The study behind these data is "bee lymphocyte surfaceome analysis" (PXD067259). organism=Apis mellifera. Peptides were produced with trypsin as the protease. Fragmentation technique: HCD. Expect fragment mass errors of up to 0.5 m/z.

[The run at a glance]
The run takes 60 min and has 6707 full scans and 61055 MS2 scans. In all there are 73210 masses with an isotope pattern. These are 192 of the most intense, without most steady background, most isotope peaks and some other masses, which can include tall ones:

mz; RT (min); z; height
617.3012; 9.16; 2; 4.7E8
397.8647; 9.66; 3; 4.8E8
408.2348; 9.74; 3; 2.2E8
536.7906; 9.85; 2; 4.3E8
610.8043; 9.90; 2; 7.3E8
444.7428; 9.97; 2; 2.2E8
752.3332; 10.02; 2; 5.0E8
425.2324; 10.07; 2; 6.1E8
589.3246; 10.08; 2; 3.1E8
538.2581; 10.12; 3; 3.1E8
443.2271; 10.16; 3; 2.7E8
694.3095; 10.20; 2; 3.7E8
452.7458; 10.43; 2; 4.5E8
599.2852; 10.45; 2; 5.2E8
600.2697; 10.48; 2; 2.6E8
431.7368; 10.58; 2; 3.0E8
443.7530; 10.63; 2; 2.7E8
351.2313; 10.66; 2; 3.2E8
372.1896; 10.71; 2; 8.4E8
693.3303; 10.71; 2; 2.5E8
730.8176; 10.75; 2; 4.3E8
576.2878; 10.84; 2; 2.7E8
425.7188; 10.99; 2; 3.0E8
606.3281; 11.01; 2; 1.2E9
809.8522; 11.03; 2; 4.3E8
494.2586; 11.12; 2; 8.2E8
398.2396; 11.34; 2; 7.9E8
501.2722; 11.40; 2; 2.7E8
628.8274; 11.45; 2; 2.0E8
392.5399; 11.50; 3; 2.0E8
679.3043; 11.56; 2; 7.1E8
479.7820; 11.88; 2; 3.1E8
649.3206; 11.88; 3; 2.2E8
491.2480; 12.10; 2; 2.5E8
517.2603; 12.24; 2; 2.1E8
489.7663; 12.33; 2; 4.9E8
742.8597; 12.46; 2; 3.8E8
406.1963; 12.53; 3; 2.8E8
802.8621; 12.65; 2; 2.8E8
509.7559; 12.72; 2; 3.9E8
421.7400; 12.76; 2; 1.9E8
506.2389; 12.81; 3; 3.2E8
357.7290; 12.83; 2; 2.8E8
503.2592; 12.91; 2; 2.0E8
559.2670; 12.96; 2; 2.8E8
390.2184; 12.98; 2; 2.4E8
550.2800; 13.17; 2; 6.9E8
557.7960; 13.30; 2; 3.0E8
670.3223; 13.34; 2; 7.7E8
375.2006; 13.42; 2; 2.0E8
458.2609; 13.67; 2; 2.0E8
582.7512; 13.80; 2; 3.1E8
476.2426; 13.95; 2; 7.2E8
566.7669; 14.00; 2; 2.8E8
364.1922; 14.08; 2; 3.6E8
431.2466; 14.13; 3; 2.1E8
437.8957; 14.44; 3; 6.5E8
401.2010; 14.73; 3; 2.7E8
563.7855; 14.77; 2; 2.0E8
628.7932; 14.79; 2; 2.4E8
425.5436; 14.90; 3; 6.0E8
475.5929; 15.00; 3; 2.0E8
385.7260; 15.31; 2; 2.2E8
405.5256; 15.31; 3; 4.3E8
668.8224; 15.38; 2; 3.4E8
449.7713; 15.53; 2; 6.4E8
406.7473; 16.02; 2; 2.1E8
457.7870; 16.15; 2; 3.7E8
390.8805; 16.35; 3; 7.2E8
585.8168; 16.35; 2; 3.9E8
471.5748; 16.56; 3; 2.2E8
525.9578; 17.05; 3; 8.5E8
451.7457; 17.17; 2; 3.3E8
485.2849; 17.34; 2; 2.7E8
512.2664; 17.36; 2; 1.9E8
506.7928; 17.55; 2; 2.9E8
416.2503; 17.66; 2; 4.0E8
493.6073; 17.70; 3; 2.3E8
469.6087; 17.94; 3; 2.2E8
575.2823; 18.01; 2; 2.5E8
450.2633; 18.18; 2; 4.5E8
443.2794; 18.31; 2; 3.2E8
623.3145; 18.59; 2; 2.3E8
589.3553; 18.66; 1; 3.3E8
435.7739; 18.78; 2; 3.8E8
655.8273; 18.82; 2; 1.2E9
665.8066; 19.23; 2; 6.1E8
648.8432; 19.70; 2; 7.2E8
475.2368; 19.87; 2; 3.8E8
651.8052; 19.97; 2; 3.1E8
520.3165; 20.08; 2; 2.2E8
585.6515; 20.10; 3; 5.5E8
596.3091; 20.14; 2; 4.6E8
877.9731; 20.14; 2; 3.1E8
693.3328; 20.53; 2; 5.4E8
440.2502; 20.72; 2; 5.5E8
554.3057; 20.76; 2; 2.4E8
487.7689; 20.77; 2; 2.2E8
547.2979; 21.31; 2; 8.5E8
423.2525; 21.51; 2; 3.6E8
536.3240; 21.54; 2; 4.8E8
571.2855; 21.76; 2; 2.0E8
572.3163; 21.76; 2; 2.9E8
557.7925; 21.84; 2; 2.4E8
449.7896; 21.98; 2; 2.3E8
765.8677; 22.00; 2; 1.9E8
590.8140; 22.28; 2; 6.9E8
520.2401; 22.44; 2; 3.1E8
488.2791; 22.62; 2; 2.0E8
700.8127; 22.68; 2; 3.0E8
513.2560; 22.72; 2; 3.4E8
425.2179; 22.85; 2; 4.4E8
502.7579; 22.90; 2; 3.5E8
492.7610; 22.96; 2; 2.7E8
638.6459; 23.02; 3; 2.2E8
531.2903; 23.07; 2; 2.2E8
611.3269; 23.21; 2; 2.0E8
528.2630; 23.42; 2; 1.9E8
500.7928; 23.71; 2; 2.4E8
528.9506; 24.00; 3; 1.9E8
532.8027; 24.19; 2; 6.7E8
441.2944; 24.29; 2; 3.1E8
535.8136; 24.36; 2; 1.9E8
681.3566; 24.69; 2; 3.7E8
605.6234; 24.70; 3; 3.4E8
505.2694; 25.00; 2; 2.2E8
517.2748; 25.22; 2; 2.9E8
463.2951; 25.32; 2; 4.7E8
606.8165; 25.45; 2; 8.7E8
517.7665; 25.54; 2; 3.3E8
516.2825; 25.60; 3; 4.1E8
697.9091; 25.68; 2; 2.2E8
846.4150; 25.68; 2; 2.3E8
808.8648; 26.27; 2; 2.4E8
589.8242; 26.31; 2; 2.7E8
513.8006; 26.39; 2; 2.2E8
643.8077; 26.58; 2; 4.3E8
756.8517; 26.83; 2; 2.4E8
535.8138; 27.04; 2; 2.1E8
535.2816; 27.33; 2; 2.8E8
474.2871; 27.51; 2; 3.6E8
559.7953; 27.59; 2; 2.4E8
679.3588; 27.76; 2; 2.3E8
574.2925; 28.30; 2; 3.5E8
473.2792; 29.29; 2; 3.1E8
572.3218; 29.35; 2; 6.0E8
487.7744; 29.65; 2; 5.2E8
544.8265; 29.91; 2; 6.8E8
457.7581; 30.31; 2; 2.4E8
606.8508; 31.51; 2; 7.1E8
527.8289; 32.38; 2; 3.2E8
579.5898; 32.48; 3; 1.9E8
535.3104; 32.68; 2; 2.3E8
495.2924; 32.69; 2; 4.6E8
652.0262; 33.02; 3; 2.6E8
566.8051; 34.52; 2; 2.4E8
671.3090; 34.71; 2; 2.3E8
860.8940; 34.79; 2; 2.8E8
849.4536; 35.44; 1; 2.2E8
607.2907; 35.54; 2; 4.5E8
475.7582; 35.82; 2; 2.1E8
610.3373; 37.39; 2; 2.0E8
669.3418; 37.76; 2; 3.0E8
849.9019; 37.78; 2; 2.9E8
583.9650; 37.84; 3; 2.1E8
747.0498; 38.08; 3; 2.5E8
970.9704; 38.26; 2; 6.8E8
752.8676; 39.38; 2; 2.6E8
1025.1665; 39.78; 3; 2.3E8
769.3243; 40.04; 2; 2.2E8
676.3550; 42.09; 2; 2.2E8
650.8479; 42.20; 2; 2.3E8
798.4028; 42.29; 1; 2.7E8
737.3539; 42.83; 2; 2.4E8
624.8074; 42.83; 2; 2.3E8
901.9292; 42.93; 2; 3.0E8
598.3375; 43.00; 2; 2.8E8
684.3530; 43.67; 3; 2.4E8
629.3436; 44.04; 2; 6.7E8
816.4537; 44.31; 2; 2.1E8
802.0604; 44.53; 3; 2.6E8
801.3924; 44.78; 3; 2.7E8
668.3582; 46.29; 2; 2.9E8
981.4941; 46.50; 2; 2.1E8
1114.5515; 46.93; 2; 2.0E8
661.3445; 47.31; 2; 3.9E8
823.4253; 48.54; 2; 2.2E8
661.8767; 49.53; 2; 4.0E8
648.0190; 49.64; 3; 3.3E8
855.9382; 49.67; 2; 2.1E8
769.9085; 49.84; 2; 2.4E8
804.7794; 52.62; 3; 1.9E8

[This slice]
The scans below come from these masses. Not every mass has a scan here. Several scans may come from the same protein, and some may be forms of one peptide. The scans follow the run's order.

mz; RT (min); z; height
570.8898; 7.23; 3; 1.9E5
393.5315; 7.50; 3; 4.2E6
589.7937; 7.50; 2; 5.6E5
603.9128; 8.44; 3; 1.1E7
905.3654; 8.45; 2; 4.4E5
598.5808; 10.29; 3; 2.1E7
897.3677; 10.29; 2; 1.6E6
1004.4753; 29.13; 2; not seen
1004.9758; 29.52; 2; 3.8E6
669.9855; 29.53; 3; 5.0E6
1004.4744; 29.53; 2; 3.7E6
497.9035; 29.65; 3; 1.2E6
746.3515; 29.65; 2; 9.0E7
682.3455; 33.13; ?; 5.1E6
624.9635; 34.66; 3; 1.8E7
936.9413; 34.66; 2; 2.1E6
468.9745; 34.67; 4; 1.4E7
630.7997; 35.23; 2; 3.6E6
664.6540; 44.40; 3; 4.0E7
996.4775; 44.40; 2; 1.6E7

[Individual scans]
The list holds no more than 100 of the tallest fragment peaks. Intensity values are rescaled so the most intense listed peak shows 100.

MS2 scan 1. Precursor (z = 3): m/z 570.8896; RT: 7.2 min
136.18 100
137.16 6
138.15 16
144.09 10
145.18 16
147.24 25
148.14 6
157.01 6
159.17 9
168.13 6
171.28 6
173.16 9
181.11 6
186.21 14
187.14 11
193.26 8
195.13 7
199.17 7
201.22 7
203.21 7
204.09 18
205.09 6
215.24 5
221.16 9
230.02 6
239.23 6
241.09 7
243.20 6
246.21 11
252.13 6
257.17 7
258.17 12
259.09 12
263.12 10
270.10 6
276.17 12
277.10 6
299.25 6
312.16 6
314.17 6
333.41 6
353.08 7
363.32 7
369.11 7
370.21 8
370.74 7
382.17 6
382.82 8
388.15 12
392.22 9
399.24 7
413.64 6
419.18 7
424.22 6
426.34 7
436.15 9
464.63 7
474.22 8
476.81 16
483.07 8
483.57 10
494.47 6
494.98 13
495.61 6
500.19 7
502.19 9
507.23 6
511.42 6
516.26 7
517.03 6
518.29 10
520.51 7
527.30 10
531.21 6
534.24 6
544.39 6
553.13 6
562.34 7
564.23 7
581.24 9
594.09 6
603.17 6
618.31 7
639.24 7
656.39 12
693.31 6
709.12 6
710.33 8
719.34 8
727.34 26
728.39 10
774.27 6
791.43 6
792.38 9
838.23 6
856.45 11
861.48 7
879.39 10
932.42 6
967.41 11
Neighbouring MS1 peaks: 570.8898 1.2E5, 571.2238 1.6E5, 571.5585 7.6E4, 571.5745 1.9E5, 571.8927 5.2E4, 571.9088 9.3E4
Interpretation: YGDM(ox)DEQEAENHEK, probability 0.99
Protein: Reticulocalbin-3 (411647, A0A7M7R8D8)
Matched peaks:
136.18 Y immonium
147.24 y1
193.26 a2
221.16 b2
258.17 y2-H2O
276.17 y2
527.30 y4
656.39 y5
710.33 y6-NH3
727.34 b6 or y6
856.45 y7
967.41 b8-NH3 or y8-NH3

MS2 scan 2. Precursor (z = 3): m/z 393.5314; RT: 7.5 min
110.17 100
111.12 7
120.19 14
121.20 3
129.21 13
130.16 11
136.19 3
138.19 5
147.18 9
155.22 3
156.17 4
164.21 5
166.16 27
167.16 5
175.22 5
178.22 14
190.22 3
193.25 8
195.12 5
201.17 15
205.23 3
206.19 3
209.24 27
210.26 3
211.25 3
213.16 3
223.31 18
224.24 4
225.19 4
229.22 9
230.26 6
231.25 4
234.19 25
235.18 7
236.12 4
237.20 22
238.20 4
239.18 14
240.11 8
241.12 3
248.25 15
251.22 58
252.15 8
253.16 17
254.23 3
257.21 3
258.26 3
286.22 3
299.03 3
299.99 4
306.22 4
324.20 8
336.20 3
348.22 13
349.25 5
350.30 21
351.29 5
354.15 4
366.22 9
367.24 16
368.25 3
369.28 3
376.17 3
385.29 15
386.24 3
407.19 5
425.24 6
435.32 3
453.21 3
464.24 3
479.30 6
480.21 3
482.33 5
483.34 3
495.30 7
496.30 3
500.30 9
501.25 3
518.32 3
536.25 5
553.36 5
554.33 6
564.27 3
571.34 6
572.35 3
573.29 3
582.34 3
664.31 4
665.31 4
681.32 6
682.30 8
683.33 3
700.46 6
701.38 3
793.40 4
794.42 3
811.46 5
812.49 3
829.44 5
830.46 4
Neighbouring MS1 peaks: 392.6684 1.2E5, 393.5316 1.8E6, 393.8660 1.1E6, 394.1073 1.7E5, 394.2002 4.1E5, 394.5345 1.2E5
Interpretation: LHVEEADHTK, probability 0.99
Protein: Reticulocalbin-3 (411647, A0A7M7R8D8)
Matched peaks:
110.17 H immonium
129.21 y1-H2O
147.18 y1
223.31 a2
234.19 y6+++ or b2-NH3
248.25 y2
251.22 b2
350.30 b3
351.29 b3 M+1
367.24 y3-H2O
385.29 y3
386.24 y3 M+1
479.30 b4
482.33 y4-H2O
500.30 y4
501.25 y4 M+1
571.34 y5
572.35 y5 M+1
700.46 y6
701.38 y6 M+1
829.44 y7

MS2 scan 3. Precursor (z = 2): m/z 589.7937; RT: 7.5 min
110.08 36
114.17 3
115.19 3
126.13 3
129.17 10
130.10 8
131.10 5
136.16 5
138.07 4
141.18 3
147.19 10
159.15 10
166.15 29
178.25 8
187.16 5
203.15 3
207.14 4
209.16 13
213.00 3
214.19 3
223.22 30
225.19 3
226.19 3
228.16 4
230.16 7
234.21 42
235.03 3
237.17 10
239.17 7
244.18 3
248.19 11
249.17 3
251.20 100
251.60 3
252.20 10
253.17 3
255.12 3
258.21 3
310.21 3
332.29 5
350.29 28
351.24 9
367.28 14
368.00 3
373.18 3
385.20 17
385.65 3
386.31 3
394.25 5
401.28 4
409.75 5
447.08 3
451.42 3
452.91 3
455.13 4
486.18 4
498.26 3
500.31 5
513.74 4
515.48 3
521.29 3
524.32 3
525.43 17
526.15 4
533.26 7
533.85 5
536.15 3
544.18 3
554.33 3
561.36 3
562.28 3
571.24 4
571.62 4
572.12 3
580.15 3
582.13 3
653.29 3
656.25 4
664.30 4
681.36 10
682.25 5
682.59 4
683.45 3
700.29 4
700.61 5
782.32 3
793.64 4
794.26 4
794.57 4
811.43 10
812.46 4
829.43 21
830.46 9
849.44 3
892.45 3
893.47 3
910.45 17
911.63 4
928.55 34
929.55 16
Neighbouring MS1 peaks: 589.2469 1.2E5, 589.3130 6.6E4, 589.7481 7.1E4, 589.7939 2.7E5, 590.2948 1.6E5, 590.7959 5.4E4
Same neutral mass as scan 2, at another charge and at about the same time. The peaks in common include scan 2's b3, y1, y2, y3, y4, y5, y6 and y7.
Interpretation: LHVEEADHTK, probability 0.99
Protein: Reticulocalbin-3 (411647, A0A7M7R8D8)
Matched peaks:
110.08 H immonium
129.17 y1-H2O
147.19 y1
223.22 a2
230.16 y2-H2O
248.19 y2
251.20 b2
332.29 b3-H2O
350.29 b3
351.24 b3 M+1
367.28 y3-H2O
385.20 y3
500.31 y4
554.33 y5-NH3
571.24 y5
700.29 y6
811.43 y7-H2O
829.43 y7
830.46 y7 M+1
910.45 y8-H2O
911.63 y8-H2O M+1
928.55 y8
929.55 y8 M+1

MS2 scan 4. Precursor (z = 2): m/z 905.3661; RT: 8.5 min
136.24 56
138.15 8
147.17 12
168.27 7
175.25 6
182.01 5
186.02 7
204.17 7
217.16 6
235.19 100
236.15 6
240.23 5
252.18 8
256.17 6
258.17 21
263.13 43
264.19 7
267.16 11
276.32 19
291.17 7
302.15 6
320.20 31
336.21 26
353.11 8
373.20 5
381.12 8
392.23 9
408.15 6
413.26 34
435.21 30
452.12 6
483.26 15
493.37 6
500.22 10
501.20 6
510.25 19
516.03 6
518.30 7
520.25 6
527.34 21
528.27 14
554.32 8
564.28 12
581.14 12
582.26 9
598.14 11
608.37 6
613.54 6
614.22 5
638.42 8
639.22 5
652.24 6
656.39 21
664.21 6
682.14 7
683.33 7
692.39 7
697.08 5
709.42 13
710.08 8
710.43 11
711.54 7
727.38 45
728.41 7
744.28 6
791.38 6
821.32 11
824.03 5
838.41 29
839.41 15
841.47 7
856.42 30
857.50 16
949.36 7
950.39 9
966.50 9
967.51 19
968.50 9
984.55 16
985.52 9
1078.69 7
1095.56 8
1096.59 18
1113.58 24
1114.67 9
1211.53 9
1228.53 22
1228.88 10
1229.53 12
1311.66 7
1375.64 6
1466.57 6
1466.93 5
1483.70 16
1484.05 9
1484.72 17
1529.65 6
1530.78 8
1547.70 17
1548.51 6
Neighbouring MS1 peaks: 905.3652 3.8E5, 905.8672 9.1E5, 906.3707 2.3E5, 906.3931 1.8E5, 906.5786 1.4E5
Relative to scan 1, this peptide measures about 99.07 Da heavier. The peaks in common include that scan's y1, y2, y4, y5 and y7. Moved by the same mass: that scan's b2 to 320.20 (b3 here).
Interpretation: VYGDM(ox)DEQEAENHEK, probability 0.99
Protein: Reticulocalbin-3 (411647, A0A7M7R8D8)
Matched peaks:
136.24 Y immonium
147.17 y1
235.19 a2
258.17 y2-H2O
263.13 b2
276.32 y2
302.15 b3-H2O
320.20 b3
413.26 y3
435.21 b4
510.25 y4-NH3
527.34 y4
554.32 a5
564.28 b5-H2O
582.26 b5
638.42 y5-H2O
656.39 y5
709.42 y6-H2O
727.38 y6
728.41 y6 M+1
838.41 y7-H2O
856.42 y7
857.50 y7 M+1
966.50 y8-H2O
967.51 y8-NH3
968.50 y8-NH3 M+1
984.55 y8
985.52 y8 M+1
1095.56 y9-H2O
1096.59 y9-NH3
1113.58 y9
1114.67 y9 M+1
1211.53 y10-NH3
1228.53 y10
1375.64 y11
1529.65 y13-H2O
1547.70 y13
1548.51 y13 M+1

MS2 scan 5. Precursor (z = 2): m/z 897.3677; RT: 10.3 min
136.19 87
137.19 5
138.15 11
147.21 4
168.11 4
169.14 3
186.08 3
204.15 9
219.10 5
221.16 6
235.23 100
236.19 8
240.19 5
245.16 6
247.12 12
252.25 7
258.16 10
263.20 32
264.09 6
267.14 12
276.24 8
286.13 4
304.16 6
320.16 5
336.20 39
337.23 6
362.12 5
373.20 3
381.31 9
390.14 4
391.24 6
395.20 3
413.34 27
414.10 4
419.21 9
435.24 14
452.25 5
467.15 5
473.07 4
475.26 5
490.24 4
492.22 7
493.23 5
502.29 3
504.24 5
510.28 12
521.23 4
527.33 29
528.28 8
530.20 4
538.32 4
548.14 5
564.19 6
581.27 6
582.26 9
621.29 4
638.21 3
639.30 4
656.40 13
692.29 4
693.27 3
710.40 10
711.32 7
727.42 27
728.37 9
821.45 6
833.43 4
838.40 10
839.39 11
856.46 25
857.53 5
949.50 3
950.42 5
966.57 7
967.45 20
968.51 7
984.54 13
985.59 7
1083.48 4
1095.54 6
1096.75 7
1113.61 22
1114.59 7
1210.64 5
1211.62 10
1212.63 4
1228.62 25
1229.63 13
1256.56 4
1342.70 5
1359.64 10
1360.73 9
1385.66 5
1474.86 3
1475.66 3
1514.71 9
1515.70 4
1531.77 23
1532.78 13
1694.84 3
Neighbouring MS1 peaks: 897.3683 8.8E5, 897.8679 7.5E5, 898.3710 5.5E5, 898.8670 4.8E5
Compared with scan 4, this peptide measures about 16.00 Da lighter. The peaks in common include scan 4's y3, y4, y5, y6, y7, y8, y9 and y10. Moved by the same mass: scan 4's y11 to 1359.64, y13 to 1531.77.
Interpretation: VYGDMDEQEAENHEK, probability 0.99
Protein: Reticulocalbin-3 (411647, A0A7M7R8D8)
Matched peaks:
136.19 Y immonium
147.21 y1
235.23 a2
245.16 b2-H2O
258.16 y2-H2O
263.20 b2
276.24 y2
320.16 b3
395.20 y3-H2O
413.34 y3
435.24 b4
510.28 y4-NH3
527.33 y4
528.28 y4 M+1
538.32 a5
639.30 y5-NH3
656.40 y5
710.40 y6-NH3
727.42 y6
728.37 y6 M+1
838.40 y7-H2O
856.46 y7
857.53 y7 M+1
966.57 y8-H2O
967.45 y8-NH3
968.51 y8-NH3 M+1
984.54 y8
985.59 y8 M+1
1095.54 y9-H2O
1113.61 y9
1114.59 y9 M+1
1210.64 y10-H2O
1211.62 y10-NH3
1212.63 y10-NH3 M+1
1228.62 y10
1229.63 y10 M+1
1342.70 y11-NH3
1359.64 y11
1360.73 y11 M+1
1514.71 y13-NH3
1515.70 y13-NH3 M+1
1531.77 y13
1532.78 y13 M+1
1694.84 y14

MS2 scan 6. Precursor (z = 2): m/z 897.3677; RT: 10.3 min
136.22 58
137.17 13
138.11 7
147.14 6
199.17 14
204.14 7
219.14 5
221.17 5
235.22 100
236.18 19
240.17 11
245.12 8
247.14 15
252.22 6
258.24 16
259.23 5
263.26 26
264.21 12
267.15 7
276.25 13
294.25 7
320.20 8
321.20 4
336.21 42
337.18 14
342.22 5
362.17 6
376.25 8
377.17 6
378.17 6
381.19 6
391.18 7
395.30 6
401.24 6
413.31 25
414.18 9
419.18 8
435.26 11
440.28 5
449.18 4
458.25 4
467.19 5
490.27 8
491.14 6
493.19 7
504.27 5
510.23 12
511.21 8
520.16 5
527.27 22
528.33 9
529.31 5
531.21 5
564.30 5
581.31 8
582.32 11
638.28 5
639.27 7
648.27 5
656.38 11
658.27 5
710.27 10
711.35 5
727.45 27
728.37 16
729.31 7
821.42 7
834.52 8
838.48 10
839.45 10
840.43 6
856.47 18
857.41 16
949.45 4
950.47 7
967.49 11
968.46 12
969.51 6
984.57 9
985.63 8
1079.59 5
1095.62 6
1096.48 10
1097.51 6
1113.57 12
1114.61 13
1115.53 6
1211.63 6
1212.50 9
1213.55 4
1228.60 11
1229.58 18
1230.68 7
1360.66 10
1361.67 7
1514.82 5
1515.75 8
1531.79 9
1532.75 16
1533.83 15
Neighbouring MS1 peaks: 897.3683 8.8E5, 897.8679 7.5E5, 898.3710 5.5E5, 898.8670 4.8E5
The same precursor as scan 5 and at about the same time. The peaks in common include scan 5's y4, y5, y6, y7, y8, y9, y10 and y13.
Interpretation: VYGDMDEQEAENHEK, probability 0.99
Protein: Reticulocalbin-3 (411647, A0A7M7R8D8)
Matched peaks:
136.22 Y immonium
147.14 y1
235.22 a2
245.12 b2-H2O
258.24 y2-H2O
263.26 b2
276.25 y2
320.20 b3
395.30 y3-H2O
413.31 y3
414.18 y3 M+1
435.26 b4
510.23 y4-NH3
527.27 y4
528.33 y4 M+1
638.28 y5-H2O
639.27 y5-NH3
656.38 y5
727.45 y6
728.37 y6 M+1
838.48 y7-H2O
839.45 y7-NH3
840.43 y7-NH3 M+1
856.47 y7
967.49 y8-NH3
984.57 y8
1095.62 y9-H2O
1096.48 y9-NH3
1097.51 y9-NH3 M+1
1113.57 y9
1211.63 y10-NH3
1228.60 y10
1531.79 y13

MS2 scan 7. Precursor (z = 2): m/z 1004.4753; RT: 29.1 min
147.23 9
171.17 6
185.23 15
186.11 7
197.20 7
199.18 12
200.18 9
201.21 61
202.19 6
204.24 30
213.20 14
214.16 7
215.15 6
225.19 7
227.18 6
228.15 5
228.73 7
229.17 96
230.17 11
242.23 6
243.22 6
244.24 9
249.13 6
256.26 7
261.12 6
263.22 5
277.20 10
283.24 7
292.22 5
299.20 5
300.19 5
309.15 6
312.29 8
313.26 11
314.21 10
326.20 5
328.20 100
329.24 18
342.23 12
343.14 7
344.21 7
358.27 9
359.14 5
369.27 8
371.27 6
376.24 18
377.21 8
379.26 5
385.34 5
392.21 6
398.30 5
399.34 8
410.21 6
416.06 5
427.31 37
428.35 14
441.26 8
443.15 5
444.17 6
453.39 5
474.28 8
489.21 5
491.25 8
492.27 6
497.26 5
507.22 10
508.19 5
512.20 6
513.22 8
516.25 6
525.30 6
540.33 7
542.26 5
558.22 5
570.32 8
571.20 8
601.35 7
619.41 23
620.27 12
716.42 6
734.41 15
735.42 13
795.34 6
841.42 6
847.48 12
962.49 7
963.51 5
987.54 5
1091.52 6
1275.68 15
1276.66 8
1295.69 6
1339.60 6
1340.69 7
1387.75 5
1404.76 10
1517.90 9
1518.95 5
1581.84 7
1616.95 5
Interpretation: DIVVLETM(ox)EDIDKDGDGK, probability 0.99
Protein: Reticulocalbin-3 (411647, A0A7M7R8D8)
Matched peaks:
147.23 y1
201.21 a2
204.24 y2
229.17 b2
300.19 a3
328.20 b3
358.27 y4-H2O
376.24 y4
399.34 a4
427.31 b4
428.35 b4 M+1
474.28 y5-NH3
491.25 y5
540.33 b5
601.35 y6-H2O
619.41 y6
620.27 y6 M+1
716.42 y7-H2O
734.41 y7
847.48 y8
962.49 y9
963.51 y9 M+1
1091.52 y10
1339.60 y12
1340.69 y12 M+1
1517.90 b13
1518.95 b13 M+1
1581.84 y14

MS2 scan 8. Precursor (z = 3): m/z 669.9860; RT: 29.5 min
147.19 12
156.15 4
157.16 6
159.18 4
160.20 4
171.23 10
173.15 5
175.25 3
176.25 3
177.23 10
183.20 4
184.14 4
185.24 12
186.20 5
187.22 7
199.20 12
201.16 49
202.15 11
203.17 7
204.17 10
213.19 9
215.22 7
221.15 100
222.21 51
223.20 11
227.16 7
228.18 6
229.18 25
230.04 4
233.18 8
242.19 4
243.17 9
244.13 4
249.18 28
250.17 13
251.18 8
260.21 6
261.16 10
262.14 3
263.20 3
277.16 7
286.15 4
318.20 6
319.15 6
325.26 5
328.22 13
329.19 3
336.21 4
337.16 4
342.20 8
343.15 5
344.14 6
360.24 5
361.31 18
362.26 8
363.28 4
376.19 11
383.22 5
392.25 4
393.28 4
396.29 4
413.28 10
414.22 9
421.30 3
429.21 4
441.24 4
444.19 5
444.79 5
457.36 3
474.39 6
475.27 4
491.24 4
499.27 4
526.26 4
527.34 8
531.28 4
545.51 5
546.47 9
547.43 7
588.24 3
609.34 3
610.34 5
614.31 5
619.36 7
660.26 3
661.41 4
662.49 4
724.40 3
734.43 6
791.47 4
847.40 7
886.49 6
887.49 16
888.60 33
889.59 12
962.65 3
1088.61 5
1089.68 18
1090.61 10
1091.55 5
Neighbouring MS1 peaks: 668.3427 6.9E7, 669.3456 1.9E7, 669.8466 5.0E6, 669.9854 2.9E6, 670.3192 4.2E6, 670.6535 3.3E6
Same neutral mass as scan 7, in a different charge state and at about the same time. The peaks in common include scan 7's b3, y1, y2, y4, y5, y6, y7 and y8.
Interpretation: DIVVLETM(ox)EDIDKDGDGK, probability 0.99
Protein: Reticulocalbin-3 (411647, A0A7M7R8D8)
Matched peaks:
147.19 y1
201.16 a2
204.17 y2
229.18 b2
328.22 b3
376.19 y4
491.24 y5
546.47 y10++
619.36 y6
734.43 y7
791.47 y14++
847.40 y8

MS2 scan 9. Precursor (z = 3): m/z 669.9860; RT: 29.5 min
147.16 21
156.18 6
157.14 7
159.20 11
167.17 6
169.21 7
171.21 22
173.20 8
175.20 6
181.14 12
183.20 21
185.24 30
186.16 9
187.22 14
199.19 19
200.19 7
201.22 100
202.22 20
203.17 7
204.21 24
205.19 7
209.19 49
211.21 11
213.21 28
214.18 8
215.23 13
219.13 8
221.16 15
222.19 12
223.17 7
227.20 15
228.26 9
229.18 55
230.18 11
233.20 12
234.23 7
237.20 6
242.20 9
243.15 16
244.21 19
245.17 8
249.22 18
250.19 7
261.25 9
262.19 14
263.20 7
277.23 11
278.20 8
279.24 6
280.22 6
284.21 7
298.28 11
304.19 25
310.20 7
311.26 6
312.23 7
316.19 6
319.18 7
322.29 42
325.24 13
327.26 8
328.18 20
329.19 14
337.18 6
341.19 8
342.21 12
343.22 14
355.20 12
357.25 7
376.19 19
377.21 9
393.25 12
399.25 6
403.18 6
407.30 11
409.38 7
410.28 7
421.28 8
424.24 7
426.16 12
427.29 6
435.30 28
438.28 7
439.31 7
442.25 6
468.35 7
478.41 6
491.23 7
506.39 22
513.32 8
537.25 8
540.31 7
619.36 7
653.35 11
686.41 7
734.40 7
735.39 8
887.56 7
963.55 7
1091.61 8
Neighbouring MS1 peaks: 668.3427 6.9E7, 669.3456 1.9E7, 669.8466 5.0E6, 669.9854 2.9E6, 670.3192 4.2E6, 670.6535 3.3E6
Same precursor as scan 8 and at about the same time. Shared peaks include scan 8's b2, b3, y1, y2, y4, y5, y6 and y7.
Interpretation: DIVVLETM(ox)EDIDKDGDGK, probability 0.99
Protein: Reticulocalbin-3 (411647, A0A7M7R8D8)
Matched peaks:
147.16 y1
201.22 a2
204.21 y2
211.21 b2-H2O
229.18 b2
319.18 y3
328.18 b3
376.19 y4
409.38 b4-H2O
424.24 y8++
491.23 y5
540.31 b5
619.36 y6
686.41 b12-H2O++
734.40 y7
1091.61 y10

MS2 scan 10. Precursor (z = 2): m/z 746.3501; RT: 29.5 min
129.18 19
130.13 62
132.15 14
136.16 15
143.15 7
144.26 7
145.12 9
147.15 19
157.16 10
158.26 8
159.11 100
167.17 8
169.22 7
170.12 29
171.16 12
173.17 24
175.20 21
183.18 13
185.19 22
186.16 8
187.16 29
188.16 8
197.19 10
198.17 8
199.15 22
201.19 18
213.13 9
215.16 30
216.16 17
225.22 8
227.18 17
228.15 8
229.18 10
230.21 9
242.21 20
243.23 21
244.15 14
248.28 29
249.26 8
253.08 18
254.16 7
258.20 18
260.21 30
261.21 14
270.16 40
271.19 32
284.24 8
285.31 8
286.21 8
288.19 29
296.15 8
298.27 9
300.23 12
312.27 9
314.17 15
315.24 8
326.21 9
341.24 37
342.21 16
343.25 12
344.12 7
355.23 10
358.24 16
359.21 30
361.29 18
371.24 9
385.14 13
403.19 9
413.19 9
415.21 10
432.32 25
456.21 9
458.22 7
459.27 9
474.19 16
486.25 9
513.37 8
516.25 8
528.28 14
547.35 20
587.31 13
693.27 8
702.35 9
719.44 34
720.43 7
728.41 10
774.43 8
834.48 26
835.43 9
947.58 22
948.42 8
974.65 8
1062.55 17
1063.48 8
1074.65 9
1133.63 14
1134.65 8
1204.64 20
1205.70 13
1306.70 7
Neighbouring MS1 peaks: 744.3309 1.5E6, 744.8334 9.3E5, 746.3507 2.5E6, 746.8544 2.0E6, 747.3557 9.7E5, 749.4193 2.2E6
Interpretation: WTAADLDGDDALTK, probability 0.99
Protein: Reticulocalbin-3 (411647, A0A7M7R8D8)
Matched peaks:
129.18 y1-H2O
130.13 y1-NH3
147.15 y1
248.28 y2
260.21 a2
270.16 b2-H2O
288.19 b2
341.24 b3-H2O
359.21 b3
361.29 y3
432.32 y4
547.35 y5
702.35 y7-NH3
719.44 y7
720.43 y7 M+1
834.48 y8
835.43 y8 M+1
947.58 y9
948.42 y9 M+1
1062.55 y10
1063.48 y10 M+1
1133.63 y11
1134.65 y11 M+1
1204.64 y12
1205.70 y12 M+1

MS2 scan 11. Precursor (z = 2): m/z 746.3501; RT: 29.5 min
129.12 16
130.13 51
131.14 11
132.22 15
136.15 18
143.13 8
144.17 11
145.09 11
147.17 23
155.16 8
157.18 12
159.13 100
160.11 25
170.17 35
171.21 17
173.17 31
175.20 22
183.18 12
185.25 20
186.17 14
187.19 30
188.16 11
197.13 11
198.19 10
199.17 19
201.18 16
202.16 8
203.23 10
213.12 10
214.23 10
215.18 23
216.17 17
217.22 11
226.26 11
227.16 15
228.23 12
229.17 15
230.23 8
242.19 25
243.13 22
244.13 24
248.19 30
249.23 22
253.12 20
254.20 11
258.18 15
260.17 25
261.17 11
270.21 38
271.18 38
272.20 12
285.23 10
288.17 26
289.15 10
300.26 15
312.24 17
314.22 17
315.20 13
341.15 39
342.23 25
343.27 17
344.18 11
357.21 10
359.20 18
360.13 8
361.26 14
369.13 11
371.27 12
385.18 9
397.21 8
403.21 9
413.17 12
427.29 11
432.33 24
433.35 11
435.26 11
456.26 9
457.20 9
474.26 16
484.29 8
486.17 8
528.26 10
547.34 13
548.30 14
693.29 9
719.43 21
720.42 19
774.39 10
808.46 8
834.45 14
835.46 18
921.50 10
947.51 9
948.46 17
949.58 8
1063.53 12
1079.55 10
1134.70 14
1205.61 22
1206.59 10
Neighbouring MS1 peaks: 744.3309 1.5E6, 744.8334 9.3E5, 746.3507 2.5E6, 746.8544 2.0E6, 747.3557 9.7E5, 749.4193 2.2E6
The same precursor as scan 10 and at about the same time. The peaks in common include that scan's y1, y2, y3, y4, y5, y7, y8 and y9.
Interpretation: WTAADLDGDDALTK, probability 0.99
Protein: Reticulocalbin-3 (411647, A0A7M7R8D8)
Matched peaks:
129.12 y1-H2O
130.13 y1-NH3
147.17 y1
248.19 y2
260.17 a2
270.21 b2-H2O
288.17 b2
341.15 b3-H2O
359.20 b3
361.26 y3
432.33 y4
474.26 y9++
547.34 y5
719.43 y7
834.45 y8
947.51 y9

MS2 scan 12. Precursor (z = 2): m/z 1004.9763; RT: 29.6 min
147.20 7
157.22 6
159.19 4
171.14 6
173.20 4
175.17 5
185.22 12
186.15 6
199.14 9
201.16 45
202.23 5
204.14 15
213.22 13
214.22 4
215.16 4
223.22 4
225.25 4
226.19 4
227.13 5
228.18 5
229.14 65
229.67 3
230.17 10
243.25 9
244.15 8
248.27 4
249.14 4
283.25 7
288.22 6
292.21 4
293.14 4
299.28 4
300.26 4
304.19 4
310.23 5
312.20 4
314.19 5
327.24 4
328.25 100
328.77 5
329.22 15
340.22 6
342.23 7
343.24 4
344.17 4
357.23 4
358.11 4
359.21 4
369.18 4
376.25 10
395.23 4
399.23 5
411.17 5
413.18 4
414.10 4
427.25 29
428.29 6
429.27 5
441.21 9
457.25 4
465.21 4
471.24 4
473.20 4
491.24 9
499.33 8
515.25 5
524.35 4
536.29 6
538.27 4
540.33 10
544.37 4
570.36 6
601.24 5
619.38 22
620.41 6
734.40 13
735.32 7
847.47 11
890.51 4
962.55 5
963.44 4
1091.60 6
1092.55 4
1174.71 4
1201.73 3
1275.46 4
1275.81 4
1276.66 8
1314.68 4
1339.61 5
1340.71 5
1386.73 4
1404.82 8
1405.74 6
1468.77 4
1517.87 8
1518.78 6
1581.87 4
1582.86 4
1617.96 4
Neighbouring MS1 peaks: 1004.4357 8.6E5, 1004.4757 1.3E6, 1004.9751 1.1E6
Interpretation: DIVVLETM(ox)EDIDKDGDGK with an M+1 precursor, probability 0.99
Protein: Reticulocalbin-3 (411647, A0A7M7R8D8)
Matched peaks:
147.20 y1
201.16 a2
204.14 y2
229.14 b2
310.23 b3-H2O
328.25 b3
376.25 y4
399.23 a4
427.25 b4
428.29 b4 M+1
491.24 y5
540.33 b5
619.38 y6
620.41 y6 M+1
734.40 y7
735.32 y7 M+1
847.47 y8
890.51 y16++
962.55 y9
963.44 y9 M+1
1091.60 y10
1092.55 y10 M+1
1339.61 y12
1340.71 y12 M+1
1468.77 y13
1517.87 b13
1518.78 b13 M+1
1581.87 y14
1582.86 y14 M+1

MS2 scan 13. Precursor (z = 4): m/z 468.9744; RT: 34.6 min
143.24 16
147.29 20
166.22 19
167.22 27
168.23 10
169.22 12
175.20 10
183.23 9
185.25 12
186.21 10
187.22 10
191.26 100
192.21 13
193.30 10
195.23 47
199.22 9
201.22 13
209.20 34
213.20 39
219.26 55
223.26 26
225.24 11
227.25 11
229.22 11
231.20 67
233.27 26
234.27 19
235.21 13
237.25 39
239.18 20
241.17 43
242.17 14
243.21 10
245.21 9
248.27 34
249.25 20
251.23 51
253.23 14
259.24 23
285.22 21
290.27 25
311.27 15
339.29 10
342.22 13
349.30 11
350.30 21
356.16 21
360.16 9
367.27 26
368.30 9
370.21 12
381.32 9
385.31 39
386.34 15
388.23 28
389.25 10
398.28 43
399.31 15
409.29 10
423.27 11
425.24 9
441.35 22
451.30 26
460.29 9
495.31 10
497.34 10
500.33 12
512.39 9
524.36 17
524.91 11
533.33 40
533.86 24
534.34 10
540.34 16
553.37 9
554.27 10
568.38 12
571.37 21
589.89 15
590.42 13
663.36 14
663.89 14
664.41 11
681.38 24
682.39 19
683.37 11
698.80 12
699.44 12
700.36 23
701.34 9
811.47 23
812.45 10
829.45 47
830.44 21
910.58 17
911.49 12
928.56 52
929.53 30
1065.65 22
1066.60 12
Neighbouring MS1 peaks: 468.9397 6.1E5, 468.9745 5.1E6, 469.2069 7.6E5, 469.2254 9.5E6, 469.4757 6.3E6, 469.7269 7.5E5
Relative to scan 3, this peptide measures about 694.30 Da heavier. Recurring here: that scan's y1, y2, y3, y4, y5, y6, y7 and y8.
Interpretation: EEFAAFLHVEEADHTK, probability 0.99
Protein: Reticulocalbin-3 (411647, A0A7M7R8D8)
Matched peaks:
147.29 y1
231.20 a2
241.17 b2-H2O
248.27 y2
259.24 b2
385.31 y3
500.33 y4
533.33 y9++
571.37 y5
589.89 y10++
663.36 y11++
700.36 y6
701.34 y6 M+1
829.45 y7
830.44 y7 M+1
928.56 y8
929.53 y8 M+1
1065.65 y9
1066.60 y9 M+1

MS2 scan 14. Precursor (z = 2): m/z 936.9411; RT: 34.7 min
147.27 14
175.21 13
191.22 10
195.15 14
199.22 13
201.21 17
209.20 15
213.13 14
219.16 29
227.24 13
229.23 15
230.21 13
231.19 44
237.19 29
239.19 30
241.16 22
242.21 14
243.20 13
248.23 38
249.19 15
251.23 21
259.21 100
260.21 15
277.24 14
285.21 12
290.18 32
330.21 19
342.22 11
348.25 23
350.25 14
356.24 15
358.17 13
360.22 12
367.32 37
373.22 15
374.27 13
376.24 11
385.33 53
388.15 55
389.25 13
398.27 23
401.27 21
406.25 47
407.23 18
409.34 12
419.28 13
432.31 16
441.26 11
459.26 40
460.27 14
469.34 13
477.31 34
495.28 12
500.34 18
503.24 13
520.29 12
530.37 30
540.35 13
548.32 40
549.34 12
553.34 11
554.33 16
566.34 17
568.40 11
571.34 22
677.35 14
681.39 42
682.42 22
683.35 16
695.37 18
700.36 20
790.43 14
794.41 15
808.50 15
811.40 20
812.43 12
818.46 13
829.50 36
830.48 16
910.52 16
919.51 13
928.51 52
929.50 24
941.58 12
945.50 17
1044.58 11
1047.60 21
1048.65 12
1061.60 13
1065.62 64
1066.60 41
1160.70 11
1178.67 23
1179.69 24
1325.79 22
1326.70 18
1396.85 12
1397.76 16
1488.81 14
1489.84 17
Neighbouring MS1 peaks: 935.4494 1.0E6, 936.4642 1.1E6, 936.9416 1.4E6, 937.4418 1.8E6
The same neutral mass as scan 13, in a different charge state and at about the same time. The peaks in common include scan 13's y2, y3, y4, y5, y6, y7, y8 and y9.
Interpretation: EEFAAFLHVEEADHTK, probability 0.99
Protein: Reticulocalbin-3 (411647, A0A7M7R8D8)
Matched peaks:
147.27 y1
231.19 a2
241.16 b2-H2O
248.23 y2
259.21 b2
367.32 y3-H2O
385.33 y3
388.15 b3-H2O
389.25 b3-H2O M+1
406.25 b3
407.23 b3 M+1
459.26 b4-H2O
460.27 b4-H2O M+1
477.31 b4
500.34 y4
520.29 a5
530.37 b5-H2O
548.32 b5
549.34 b5 M+1
553.34 y5-H2O
554.33 y5-NH3
571.34 y5
677.35 b6-H2O
695.37 b6
700.36 y6
790.43 b7-H2O
808.50 b7
811.40 y7-H2O
829.50 y7
830.48 y7 M+1
910.52 y8-H2O
928.51 y8
929.50 y8 M+1
945.50 b8
1044.58 b9
1047.60 y9-H2O
1048.65 y9-H2O M+1
1065.62 y9
1066.60 y9 M+1
1160.70 y10-H2O
1178.67 y10
1325.79 y11
1326.70 y11 M+1
1396.85 y12
1488.81 b13

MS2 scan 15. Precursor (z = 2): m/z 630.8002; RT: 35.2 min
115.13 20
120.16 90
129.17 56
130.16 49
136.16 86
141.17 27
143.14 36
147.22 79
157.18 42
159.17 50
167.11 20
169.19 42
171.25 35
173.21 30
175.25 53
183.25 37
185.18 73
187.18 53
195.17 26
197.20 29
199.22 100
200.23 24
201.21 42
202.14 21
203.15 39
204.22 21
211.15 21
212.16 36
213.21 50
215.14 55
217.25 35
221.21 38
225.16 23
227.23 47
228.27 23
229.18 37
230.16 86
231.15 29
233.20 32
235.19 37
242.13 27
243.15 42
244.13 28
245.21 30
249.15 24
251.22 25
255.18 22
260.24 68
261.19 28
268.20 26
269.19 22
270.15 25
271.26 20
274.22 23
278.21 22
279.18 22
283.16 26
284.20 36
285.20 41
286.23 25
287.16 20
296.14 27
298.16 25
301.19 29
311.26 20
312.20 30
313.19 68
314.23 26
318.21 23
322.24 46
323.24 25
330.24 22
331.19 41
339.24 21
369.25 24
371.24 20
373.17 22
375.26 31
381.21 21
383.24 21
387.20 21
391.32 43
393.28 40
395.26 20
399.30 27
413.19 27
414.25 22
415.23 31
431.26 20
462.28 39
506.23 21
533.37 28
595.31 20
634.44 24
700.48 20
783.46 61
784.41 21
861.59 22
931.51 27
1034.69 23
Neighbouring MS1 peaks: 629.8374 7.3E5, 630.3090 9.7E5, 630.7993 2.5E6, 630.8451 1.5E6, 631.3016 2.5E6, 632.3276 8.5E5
Interpretation: DNTFSYAAMLK, probability 0.99
Protein: Reticulocalbin-3 (411647, A0A7M7R8D8)
Matched peaks:
120.16 F immonium
129.17 y1-H2O
136.16 Y immonium
147.22 y1
212.16 b2-H2O
230.16 b2
260.24 y2
313.19 b3-H2O
331.19 b3
391.32 y3
462.28 y4
533.37 y5
783.46 y7
784.41 y7 M+1

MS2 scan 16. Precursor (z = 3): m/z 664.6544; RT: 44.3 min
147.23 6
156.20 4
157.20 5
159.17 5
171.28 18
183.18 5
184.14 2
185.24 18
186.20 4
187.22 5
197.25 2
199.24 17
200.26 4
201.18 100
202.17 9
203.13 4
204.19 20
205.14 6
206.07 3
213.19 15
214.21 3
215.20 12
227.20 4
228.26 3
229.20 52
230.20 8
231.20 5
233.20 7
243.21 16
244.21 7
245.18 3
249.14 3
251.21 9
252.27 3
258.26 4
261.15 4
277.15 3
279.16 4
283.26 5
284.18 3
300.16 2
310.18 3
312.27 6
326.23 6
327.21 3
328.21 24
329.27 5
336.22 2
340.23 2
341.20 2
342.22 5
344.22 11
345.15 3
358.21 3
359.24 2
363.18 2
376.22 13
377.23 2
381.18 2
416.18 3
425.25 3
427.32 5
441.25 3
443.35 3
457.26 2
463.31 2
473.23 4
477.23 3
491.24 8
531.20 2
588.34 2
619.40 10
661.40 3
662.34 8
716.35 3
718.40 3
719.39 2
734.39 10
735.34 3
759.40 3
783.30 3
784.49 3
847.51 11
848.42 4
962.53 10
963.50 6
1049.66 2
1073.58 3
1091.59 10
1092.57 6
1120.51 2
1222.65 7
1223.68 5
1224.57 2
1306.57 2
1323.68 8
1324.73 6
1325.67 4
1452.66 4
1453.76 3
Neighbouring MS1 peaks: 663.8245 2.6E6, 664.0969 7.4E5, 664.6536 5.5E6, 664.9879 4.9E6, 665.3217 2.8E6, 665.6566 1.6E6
Compared with scan 7, this peptide measures about 15.99 Da lighter. Recurring here: that scan's y2, y4, y5, y6, y7, y8, y9 and y10. Moved by the same mass: that scan's y12 to 1323.68.
Interpretation: DIVVLETMEDIDKDGDGK, probability 0.99
Protein: Reticulocalbin-3 (411647, A0A7M7R8D8)
Matched peaks:
147.23 y1
187.22 y2-NH3
201.18 a2
204.19 y2
229.20 b2
328.21 b3
358.21 y4-H2O
376.22 y4
377.23 y4 M+1
427.32 b4
491.24 y5
619.40 y6
662.34 y12++
716.35 y7-H2O
734.39 y7
735.34 y7 M+1
847.51 y8
848.42 y8 M+1
962.53 y9
963.50 y9 M+1
1073.58 y10-H2O
1091.59 y10
1092.57 y10 M+1
1222.65 y11
1223.68 y11 M+1
1323.68 y12
1324.73 y12 M+1
1452.66 y13
1453.76 y13 M+1

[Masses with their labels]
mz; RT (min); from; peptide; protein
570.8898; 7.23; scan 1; YGDM(ox)DEQEAENHEK; Reticulocalbin-3 (A0A7M7R8D8)
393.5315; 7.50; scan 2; LHVEEADHTK; Reticulocalbin-3 (A0A7M7R8D8)
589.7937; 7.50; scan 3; LHVEEADHTK; Reticulocalbin-3 (A0A7M7R8D8)
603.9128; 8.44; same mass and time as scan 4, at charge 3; VYGDM(ox)DEQEAENHEK; Reticulocalbin-3 (A0A7M7R8D8)
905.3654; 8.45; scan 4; VYGDM(ox)DEQEAENHEK; Reticulocalbin-3 (A0A7M7R8D8)
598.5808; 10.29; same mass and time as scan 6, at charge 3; VYGDMDEQEAENHEK; Reticulocalbin-3 (A0A7M7R8D8)
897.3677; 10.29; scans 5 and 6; VYGDMDEQEAENHEK; Reticulocalbin-3 (A0A7M7R8D8)
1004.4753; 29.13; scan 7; DIVVLETM(ox)EDIDKDGDGK; Reticulocalbin-3 (A0A7M7R8D8)
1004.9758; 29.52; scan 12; DIVVLETM(ox)EDIDKDGDGK with an M+1 precursor; Reticulocalbin-3 (A0A7M7R8D8)
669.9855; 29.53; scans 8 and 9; DIVVLETM(ox)EDIDKDGDGK; Reticulocalbin-3 (A0A7M7R8D8)
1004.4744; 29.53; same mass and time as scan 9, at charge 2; DIVVLETM(ox)EDIDKDGDGK; Reticulocalbin-3 (A0A7M7R8D8)
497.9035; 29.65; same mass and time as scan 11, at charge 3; WTAADLDGDDALTK; Reticulocalbin-3 (A0A7M7R8D8)
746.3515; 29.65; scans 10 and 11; WTAADLDGDDALTK; Reticulocalbin-3 (A0A7M7R8D8)
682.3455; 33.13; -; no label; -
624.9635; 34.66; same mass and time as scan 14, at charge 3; EEFAAFLHVEEADHTK; Reticulocalbin-3 (A0A7M7R8D8)
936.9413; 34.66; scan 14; EEFAAFLHVEEADHTK; Reticulocalbin-3 (A0A7M7R8D8)
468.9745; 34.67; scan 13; EEFAAFLHVEEADHTK; Reticulocalbin-3 (A0A7M7R8D8)
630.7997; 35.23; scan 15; DNTFSYAAMLK; Reticulocalbin-3 (A0A7M7R8D8)
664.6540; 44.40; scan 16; DIVVLETMEDIDKDGDGK; Reticulocalbin-3 (A0A7M7R8D8)
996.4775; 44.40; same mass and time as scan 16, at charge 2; DIVVLETMEDIDKDGDGK; Reticulocalbin-3 (A0A7M7R8D8)

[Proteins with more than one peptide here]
- Scans 1, 2, 3, 4, 5, 6, 7, 8, 9, 10, 11, 12, 13, 14, 15 and 16: 7 peptides of Reticulocalbin-3 (411647, A0A7M7R8D8). These scans cover residues 136-150, 153-163 and 169-216 of its 324 residues.